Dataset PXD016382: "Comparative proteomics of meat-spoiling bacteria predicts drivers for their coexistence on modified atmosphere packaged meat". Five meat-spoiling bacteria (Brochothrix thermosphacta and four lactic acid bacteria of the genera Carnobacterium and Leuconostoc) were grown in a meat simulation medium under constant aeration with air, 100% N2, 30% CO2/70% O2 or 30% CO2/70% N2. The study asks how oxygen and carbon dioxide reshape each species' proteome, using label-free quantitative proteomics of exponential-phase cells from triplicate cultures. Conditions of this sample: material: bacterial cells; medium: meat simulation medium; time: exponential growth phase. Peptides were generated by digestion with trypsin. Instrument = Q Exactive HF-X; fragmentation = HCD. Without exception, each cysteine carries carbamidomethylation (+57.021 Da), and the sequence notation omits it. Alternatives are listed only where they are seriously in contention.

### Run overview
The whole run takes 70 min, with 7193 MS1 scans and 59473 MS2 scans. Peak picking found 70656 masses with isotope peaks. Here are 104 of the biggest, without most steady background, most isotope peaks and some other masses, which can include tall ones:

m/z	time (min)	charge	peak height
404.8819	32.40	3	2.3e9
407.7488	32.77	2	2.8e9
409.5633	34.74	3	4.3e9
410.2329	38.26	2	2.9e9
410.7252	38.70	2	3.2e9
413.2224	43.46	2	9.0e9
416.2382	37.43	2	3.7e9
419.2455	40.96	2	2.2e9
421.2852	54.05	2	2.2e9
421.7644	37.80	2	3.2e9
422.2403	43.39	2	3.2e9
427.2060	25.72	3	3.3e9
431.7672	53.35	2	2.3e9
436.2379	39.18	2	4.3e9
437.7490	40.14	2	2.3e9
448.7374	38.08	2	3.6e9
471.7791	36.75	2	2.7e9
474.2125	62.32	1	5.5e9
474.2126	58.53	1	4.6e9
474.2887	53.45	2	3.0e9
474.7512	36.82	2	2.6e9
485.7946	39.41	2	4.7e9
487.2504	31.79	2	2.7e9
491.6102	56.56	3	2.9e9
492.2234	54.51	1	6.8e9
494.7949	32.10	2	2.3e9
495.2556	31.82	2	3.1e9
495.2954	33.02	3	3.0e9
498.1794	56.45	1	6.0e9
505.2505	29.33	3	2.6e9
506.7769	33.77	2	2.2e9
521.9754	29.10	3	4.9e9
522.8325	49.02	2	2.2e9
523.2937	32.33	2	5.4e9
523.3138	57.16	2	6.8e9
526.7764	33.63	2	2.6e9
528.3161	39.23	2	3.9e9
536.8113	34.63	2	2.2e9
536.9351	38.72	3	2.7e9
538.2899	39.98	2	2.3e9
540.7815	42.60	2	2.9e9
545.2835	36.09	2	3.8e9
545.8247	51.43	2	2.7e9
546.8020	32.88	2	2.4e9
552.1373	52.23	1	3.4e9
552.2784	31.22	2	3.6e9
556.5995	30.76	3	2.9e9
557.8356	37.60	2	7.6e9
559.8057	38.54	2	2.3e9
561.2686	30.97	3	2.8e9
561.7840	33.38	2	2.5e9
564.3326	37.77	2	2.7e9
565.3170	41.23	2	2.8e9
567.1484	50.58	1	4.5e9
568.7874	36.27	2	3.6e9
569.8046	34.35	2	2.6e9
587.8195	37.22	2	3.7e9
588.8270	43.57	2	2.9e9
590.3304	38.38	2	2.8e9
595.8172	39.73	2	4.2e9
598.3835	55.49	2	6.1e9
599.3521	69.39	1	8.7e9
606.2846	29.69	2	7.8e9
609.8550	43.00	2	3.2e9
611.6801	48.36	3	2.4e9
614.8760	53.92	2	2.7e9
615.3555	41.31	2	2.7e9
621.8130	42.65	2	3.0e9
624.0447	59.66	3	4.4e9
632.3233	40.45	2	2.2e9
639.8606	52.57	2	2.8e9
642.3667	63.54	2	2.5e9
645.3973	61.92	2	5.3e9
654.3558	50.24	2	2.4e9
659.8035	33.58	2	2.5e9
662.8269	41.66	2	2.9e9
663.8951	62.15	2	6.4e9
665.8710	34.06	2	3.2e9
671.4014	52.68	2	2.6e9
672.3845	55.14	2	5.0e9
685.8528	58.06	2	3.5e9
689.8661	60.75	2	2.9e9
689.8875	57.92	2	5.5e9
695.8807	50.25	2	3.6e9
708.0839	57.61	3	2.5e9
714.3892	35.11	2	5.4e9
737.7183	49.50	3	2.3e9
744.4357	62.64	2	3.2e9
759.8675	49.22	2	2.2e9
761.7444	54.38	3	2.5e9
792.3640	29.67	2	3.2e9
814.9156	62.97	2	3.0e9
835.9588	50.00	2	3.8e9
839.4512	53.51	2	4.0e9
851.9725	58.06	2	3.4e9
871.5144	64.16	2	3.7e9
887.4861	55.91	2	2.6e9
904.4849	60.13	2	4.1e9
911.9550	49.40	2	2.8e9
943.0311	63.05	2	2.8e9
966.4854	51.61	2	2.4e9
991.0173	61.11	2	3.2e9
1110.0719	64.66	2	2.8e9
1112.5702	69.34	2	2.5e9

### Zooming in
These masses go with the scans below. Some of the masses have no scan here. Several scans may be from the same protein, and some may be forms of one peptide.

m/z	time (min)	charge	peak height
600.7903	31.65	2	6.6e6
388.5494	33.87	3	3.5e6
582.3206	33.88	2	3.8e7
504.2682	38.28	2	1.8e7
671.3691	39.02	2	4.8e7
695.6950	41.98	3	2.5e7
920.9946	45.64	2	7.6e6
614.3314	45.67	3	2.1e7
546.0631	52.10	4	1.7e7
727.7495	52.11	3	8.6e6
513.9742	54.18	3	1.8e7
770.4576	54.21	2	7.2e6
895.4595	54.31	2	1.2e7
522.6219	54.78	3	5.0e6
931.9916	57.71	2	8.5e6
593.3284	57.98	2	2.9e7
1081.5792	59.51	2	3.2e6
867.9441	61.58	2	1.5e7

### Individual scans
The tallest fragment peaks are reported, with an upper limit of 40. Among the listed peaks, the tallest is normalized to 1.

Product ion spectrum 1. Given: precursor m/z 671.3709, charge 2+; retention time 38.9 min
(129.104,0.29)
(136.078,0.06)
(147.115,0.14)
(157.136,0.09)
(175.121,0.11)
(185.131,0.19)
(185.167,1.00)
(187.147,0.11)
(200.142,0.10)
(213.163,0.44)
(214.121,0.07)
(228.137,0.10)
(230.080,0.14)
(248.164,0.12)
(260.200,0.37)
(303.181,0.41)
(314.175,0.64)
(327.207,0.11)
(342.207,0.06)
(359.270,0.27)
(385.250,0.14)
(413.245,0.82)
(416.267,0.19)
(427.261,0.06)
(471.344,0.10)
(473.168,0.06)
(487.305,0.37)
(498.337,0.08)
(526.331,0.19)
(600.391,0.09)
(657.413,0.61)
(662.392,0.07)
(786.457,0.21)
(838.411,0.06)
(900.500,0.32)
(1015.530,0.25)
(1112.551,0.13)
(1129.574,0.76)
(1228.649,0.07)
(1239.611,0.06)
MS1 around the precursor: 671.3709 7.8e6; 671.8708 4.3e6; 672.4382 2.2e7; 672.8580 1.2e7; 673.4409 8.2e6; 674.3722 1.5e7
Fragment annotation: y1 +R = 175.121 | y3 +GA = 303.181 | y4 +I = 416.267 | y5 +A = 487.305 | y6 +L = 600.391 | y7 +G = 657.413 | y8 +E = 786.457 | y9 +N = 900.500 | y10 +D = 1015.530 | y11 +N = 1129.574 | y12 +V = 1228.649 | b2 +IV = 213.163 | b3 +N = 327.207 | y11-NH3 = 1112.551 | b8-NH3 = 838.411 | a2 = 185.167 | internal-LA-CO = 157.136 | internal-LA = 185.131 | internal-VN = 214.121 | internal-ND = 230.080 | internal-NDNE = 473.168
Rank 1: IVNDNEGLAIGAR 99%

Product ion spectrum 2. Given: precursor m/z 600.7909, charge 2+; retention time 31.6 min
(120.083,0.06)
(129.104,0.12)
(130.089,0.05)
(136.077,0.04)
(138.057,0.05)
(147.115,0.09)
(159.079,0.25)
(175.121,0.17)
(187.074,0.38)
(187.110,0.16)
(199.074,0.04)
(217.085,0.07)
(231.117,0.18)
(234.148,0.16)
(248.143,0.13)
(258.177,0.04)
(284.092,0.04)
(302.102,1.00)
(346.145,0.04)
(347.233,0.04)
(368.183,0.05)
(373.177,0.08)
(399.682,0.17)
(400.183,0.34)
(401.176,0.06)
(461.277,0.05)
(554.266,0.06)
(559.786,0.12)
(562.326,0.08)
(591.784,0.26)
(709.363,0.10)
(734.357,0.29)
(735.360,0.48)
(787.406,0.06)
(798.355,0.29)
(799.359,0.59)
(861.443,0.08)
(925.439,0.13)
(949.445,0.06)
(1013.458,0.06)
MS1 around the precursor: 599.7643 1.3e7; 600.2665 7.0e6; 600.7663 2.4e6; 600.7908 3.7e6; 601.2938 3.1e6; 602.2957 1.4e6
Fragment annotation: y1 +K = 147.115 | y2 +S = 234.148 | y3 +L = 347.233 | y4 +N = 461.277 | y5 +T = 562.326 | y6 +M[Oxidation] = 709.363 | y8 +SE = 925.439 | y1-H2O = 129.104 | y1-NH3 = 130.089 | y8-CH4SO = 861.443 | b3-NH3 = 346.145 | a2 = 248.143 | parent-H2O 2+ = 591.784 | immonium F = 120.083
Rank 1: QFSEM[Oxidation]TNLSK 99%

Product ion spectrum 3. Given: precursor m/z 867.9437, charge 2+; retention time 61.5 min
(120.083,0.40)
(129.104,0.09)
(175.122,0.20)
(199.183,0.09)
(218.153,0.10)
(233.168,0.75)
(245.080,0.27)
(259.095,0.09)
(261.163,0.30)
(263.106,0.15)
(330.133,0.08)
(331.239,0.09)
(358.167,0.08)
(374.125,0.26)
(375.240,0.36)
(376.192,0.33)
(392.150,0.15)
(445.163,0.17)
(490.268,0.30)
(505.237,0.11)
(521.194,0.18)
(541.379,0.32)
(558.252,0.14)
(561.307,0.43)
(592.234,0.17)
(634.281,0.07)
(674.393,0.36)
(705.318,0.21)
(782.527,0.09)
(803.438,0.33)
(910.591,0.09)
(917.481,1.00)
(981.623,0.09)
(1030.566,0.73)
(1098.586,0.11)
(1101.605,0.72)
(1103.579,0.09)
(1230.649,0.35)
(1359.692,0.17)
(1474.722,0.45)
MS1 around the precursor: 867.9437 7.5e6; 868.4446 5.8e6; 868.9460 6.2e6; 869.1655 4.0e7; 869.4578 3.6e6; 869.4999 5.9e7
Fragment annotation: y1 +R = 175.122 | y3 +SI = 375.240 | y4 +D = 490.268 | y5 +A = 561.307 | y6 +L = 674.393 | y7 +E = 803.438 | y8 +N = 917.481 | y9 +L = 1030.566 | y10 +A = 1101.605 | y11 +E = 1230.649 | y12 +E = 1359.692 | y13 +D = 1474.722 | b2 +IF = 261.163 | b3 +D = 376.192 | b4 +E = 505.237 | b5 +E = 634.281 | b6 +A = 705.318 | a2 = 233.168 | internal-DE = 245.080 | internal-EE = 259.095 | internal-FD = 263.106 | internal-EEA = 330.133 | internal-DEE = 374.125 | internal-FDE = 392.150 | internal-DEEA = 445.163 | internal-FDEE = 521.194 | immonium F = 120.083
Rank 1: IFDEEALNELADSIR 99%

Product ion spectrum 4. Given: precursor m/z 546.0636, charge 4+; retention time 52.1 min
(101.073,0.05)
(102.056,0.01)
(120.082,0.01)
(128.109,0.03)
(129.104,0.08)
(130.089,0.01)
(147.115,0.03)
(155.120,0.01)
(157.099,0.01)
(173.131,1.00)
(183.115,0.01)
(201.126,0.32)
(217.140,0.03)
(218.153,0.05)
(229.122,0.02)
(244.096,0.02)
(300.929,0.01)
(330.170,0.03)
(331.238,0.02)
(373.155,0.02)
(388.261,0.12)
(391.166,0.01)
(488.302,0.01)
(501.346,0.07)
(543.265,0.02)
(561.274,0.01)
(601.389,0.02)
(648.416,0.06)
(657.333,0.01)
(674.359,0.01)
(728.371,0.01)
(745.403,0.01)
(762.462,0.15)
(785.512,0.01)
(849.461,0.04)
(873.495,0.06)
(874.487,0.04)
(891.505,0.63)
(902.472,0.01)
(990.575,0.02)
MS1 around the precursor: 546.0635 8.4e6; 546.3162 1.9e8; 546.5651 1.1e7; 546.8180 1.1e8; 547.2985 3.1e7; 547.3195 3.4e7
Fragment annotation: y4 = 488.302 | y5 +L = 601.389 | y7 +AL = 785.512 | b2 +GV = 157.099 | a2 = 129.104 | immonium E = 102.056
Rank 1: GVNDQKEQALELAALLANKR 60%

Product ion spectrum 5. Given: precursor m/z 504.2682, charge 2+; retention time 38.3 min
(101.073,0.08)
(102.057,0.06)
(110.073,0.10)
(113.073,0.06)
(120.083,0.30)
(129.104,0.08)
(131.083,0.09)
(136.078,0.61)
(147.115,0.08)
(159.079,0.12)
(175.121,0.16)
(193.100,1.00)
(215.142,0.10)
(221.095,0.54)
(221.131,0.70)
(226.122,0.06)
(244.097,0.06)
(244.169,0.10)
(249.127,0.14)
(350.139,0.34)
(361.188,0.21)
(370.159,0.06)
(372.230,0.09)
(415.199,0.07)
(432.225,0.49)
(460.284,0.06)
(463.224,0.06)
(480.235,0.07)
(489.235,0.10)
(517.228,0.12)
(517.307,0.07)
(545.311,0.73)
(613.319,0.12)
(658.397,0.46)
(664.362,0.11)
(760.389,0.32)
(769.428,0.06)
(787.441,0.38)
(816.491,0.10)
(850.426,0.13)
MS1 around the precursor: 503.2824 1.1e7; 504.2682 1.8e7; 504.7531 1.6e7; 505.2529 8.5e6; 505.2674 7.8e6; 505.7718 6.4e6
Fragment annotation: y1 +R = 175.121 | y3 +GE = 361.188 | y4 +A = 432.225 | y5 +I = 545.311 | y6 +I = 658.397 | y7 +E = 787.441 | b2 +GY = 221.095 | b3 +E = 350.139 | b4 +I = 463.224 | y4-NH3 = 415.199 | y7-H2O = 769.428 | a2 = 193.100 | immonium E = 102.057 | immonium Y = 136.078
Rank 1: GYEIIAGER 99%

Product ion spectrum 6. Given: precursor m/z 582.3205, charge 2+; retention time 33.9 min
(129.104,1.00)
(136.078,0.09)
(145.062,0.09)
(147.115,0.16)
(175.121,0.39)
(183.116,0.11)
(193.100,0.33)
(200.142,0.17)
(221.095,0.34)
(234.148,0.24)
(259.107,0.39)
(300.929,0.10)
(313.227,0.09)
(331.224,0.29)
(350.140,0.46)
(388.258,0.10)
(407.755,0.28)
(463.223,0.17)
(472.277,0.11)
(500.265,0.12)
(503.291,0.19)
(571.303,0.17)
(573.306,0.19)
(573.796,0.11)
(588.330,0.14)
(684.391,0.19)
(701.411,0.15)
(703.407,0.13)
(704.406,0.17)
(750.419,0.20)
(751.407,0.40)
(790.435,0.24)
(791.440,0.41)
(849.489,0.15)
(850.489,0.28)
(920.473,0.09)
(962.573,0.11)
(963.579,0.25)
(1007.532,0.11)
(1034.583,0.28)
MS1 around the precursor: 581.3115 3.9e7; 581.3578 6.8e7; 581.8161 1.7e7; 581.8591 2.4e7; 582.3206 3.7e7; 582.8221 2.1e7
Against scan 5, this peptide measures about 156.10 Da heavier. Shared peaks include scan 5's b2, b3, b4 and y1. Shifted by that mass: scan 5's y4 to 588.330 (y5 here), y5 to 701.411 (y6 here).
Fragment annotation: y1 +R = 175.121 | y2 +R = 331.224 | y5 +AGE = 588.330 | y6 +I = 701.411 | y7 2+ +I = 407.755 | y8 2+ +E = 472.277 | b2 +GY = 221.095 | b3 +E = 350.140 | b4 +I = 463.223 | y4-NH3 = 500.265 | y5-NH3 = 571.303 | y6-NH3 = 684.391 | a2 = 193.100 | immonium Y = 136.078
Rank 1: GYEIIAGERR 99%

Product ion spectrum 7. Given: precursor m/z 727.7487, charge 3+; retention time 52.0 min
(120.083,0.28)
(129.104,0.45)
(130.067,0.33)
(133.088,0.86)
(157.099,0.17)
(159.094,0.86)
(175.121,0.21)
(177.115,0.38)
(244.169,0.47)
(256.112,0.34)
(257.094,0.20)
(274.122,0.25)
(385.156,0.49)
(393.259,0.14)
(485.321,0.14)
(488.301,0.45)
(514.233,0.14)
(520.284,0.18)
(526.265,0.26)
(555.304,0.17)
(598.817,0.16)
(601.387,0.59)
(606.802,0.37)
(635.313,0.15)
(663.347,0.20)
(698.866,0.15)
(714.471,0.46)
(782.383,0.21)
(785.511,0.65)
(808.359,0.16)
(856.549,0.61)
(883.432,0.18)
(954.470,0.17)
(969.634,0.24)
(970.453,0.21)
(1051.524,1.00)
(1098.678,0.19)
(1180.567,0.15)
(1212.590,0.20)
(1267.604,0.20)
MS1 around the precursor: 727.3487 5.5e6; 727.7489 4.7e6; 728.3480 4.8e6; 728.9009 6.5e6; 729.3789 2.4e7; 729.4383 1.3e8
Fragment annotation: y1 +R = 175.121 | y4 +ANK = 488.301 | y5 +L = 601.387 | y6 +L = 714.471 | y7 +A = 785.511 | y7 2+ = 393.259 | y8 +A = 856.549 | y9 +L = 969.634 | y9 2+ = 485.321 | y10 +E = 1098.678 | b2 +GV = 157.099 | b5 +NDQ = 514.233 | b11 2+ = 606.802 | b12 2+ +L = 663.347 | b13 2+ +A = 698.866 | a2 = 129.104
Rank 1: GVNDQKEQALELAALLANKR 99%

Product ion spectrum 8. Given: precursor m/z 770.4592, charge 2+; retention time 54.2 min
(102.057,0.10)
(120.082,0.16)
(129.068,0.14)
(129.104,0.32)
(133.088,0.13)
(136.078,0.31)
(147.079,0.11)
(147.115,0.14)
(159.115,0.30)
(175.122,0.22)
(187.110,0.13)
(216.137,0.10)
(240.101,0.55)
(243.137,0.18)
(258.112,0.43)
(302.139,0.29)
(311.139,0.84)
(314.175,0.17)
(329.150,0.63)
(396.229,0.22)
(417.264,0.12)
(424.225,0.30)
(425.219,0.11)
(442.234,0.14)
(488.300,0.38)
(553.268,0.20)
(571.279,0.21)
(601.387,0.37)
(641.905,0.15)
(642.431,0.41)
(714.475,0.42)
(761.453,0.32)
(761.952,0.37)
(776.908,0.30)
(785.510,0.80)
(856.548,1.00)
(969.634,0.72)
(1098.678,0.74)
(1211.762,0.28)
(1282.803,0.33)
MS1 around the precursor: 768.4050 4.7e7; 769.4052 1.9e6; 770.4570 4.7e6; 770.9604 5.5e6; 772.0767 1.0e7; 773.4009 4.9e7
Compared with scan 7, this peptide measures about 641.32 Da lighter. The peaks in common include scan 7's y1, y4, y5, y6, y7, y8, y9 and y10.
Fragment annotation: y1 +R = 175.122 | y3 +NK = 417.264 | y4 +A = 488.300 | y5 +L = 601.387 | y6 +L = 714.475 | y7 +A = 785.510 | y8 +A = 856.548 | y9 +L = 969.634 | y10 +E = 1098.678 | y11 +L = 1211.762 | y12 +A = 1282.803 | y12 2+ = 641.905 | b2 +EQ = 258.112 | b3 +A = 329.150 | b4 +L = 442.234 | b5 +E = 571.279 | b2-H2O = 240.101 | b3-H2O = 311.139 | b4-H2O = 424.225 | b5-H2O = 553.268 | a1 = 102.057 | parent-H2O 2+ = 761.453 | internal-LE = 243.137 | internal-ALE = 314.175 | parent-H2O 2+ isotope = 761.952
Rank 1: EQALELAALLANKR 99%

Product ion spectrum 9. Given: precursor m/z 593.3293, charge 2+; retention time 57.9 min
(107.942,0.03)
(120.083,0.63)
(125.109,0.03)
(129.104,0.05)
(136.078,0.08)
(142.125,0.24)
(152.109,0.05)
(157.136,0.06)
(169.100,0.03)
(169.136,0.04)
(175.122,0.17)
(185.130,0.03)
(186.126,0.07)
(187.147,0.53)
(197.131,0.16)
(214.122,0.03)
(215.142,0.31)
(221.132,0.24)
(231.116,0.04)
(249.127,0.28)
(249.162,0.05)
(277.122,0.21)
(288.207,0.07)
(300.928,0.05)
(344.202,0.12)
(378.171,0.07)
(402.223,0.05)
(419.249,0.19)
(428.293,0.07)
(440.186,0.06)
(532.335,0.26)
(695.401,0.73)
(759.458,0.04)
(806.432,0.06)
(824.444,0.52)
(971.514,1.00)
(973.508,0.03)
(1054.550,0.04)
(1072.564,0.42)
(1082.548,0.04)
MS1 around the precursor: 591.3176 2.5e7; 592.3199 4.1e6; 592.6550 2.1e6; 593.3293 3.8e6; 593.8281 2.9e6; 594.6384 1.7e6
Fragment annotation: y1 +R = 175.122 | y2 +L = 288.207 | y3 +M = 419.249 | y4 +I = 532.335 | y5 +Y = 695.401 | y6 +E = 824.444 | y7 +F = 971.514 | y8 +T = 1072.564 | b2 +IT = 215.142 | y3-NH3 = 402.223 | y6-H2O = 806.432 | y8-H2O = 1054.550 | b2-H2O = 197.131 | b3-H2O = 344.202 | a2 = 187.147 | internal-TF-CO = 221.132 | internal-TF-H2O = 231.116 | internal-TF = 249.127 | internal-FE = 277.122 | internal-TFE = 378.171 | internal-FEY = 440.186 | immonium F = 120.083 | immonium Y = 136.078
Rank 1: ITFEYIMLR 99%

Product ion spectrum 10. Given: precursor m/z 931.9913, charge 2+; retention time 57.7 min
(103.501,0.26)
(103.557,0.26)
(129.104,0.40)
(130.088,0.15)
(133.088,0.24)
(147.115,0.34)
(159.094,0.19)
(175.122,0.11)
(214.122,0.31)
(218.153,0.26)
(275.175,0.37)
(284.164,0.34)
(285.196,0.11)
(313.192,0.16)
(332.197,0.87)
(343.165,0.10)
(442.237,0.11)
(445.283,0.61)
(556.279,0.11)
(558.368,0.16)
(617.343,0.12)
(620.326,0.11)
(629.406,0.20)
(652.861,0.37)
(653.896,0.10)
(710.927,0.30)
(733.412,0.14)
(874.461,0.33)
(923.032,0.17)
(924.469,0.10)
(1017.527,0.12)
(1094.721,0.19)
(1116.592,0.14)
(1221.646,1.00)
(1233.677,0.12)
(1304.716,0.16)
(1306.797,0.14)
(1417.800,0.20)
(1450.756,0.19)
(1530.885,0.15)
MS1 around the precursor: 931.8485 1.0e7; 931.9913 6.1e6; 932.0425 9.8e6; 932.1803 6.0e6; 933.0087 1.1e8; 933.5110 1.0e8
Fragment annotation: nothing assigned
Rank 1: no confident match

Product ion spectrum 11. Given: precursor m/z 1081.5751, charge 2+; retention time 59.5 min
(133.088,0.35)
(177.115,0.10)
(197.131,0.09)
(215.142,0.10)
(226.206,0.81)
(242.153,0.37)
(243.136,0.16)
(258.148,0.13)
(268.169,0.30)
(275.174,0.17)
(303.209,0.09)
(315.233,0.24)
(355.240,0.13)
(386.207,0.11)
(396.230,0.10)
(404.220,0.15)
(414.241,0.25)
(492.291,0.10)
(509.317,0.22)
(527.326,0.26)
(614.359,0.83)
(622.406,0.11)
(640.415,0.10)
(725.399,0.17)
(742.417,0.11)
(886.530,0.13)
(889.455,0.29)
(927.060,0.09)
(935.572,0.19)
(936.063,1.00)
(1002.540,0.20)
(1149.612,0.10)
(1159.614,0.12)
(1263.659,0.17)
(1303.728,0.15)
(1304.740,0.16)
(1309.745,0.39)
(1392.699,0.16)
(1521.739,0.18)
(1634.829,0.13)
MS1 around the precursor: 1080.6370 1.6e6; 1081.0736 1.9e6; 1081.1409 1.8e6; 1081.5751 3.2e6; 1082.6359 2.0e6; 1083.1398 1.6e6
Fragment annotation: y2 +QK = 275.174 | y3 +E = 404.220 | y5 +PL = 614.359 | y6 +Q = 742.417 | y7 +M[Oxidation] = 889.455 | y8 +I = 1002.540 | y9 +F = 1149.612 | y10 +N = 1263.659 | y11 +E = 1392.699 | y12 +E = 1521.739 | y13 +L = 1634.829 | b4 = 414.241 | b5 +L = 527.326 | b6 +L = 640.415 | b10 = 1159.614 | y2-NH3 = 258.148 | y3-H2O = 386.207 | y6-NH3 = 725.399 | b3-H2O = 268.169 | b4-H2O = 396.230 | b5-H2O = 509.317 | b6-H2O = 622.406 | internal-TI-H2O = 197.131 | internal-TI = 215.142 | internal-IQ = 242.153 | internal-LE = 243.136 | internal-IQL = 355.240
Rank 1: ATIQLLEENFIM[Oxidation]QPLEQK via the M+1 peak 99%

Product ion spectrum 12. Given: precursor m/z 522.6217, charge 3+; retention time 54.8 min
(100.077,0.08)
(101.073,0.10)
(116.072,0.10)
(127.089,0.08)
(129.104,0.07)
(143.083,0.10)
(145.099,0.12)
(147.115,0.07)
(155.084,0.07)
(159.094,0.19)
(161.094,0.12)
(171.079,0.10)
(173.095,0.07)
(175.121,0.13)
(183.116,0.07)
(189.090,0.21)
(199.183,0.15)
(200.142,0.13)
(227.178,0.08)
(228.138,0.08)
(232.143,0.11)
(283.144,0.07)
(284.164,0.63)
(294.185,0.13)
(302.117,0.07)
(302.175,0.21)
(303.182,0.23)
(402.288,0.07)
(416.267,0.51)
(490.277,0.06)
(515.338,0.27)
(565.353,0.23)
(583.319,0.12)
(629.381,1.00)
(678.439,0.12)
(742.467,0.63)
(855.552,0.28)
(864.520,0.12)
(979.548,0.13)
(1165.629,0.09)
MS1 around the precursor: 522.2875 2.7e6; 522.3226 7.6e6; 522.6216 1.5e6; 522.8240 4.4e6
Fragment annotation: y1 +R = 175.121 | y3 +VK = 402.288 | y4 +Y = 565.353 | y5 +L = 678.439 | y6 +W = 864.520 | y7 +D = 979.548 | y7 2+ = 490.277 | y8 +W = 1165.629 | y8 2+ = 583.319 | b2 +AT = 173.095 | b2-H2O = 155.084 | b3-H2O = 283.144 | a2 = 145.099 | immonium Q = 101.073 | immonium W = 159.094
Rank 1: ATQVWDWLYVKR via the M+1 peak 99%

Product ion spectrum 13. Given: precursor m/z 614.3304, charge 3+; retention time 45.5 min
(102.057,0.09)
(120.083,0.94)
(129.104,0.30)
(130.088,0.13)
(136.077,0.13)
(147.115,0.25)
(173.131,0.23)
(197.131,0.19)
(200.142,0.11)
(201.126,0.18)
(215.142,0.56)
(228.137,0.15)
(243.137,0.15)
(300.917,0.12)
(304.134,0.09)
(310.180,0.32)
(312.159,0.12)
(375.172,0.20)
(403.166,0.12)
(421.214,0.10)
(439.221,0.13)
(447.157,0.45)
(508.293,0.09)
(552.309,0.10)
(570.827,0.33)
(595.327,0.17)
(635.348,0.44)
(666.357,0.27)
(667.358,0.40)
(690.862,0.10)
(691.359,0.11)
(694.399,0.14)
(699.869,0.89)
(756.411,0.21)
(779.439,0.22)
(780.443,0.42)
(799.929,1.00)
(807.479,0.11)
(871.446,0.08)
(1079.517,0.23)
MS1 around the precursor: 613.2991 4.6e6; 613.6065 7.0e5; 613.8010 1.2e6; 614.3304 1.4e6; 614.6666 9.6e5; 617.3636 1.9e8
Fragment annotation: y7 = 871.446 | y9 2+ +IR = 570.827 | y10 2+ +E = 635.348 | y11 2+ +E = 699.869 | y12 2+ +L = 756.411 | y13 2+ +S = 799.929 | b2 +EI = 243.137 | y11-H2O 2+ = 690.862 | y11-NH3 2+ = 691.359 | b3-H2O = 312.159 | a1 = 102.057 | a2 = 215.142 | internal-IS-CO = 173.131 | internal-IS = 201.126 | internal-NPY = 375.172 | immonium Y = 136.077
Rank 1: EISLEEIRPNPYQPR 90%

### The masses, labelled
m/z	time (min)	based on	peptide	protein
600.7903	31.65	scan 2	QFSEM[Oxidation]TNLSK	rlmN
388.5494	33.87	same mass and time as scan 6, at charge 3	GYEIIAGERR	ParB/RepB/Spo0J family partition protein (A0AAW8RDI1)
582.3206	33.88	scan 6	GYEIIAGERR	ParB/RepB/Spo0J family partition protein (A0AAW8RDI1)
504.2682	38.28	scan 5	GYEIIAGER	ParB/RepB/Spo0J family partition protein (A0AAW8RDI1)
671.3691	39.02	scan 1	IVNDNEGLAIGAR	rlmN
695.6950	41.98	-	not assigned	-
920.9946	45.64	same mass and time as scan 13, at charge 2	EISLEEIRPNPYQPR	ParB/RepB/Spo0J family partition protein (A0AAW8RDI1)
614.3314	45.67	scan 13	EISLEEIRPNPYQPR	ParB/RepB/Spo0J family partition protein (A0AAW8RDI1)
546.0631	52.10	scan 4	GVNDQKEQALELAALLANKR (uncertain)	rlmN, if the peptide is right
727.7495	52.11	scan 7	GVNDQKEQALELAALLANKR	rlmN
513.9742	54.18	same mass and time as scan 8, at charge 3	EQALELAALLANKR	rlmN
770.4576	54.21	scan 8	EQALELAALLANKR	rlmN
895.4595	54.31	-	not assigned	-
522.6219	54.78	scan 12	ATQVWDWLYVKR via the M+1 peak	rlmN
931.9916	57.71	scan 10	not assigned	-
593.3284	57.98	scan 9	ITFEYIMLR	rlmN
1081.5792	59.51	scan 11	ATIQLLEENFIM[Oxidation]QPLEQK via the M+1 peak	rlmN
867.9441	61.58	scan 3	IFDEEALNELADSIR	ParB/RepB/Spo0J family partition protein (A0AAW8RDI1)

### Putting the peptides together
- Scans 1, 2, 7, 8, 9, 11 and 12: 7 peptides of Probable dual-specificity RNA methyltransferase RlmN (rlmN, A0A2R7ZUG5). These scans cover residues 27-38, 41-68, 178-190 and 257-285 of its 352 residues. Scan 4 may belong here too.
- Scans 3, 5, 6 and 13: 4 peptides of ParB/RepB/Spo0J family partition protein (MX635_09095, A0AAW8RDI1). These scans cover residues 35-49, 51-65 and 82-91 of its 296 residues.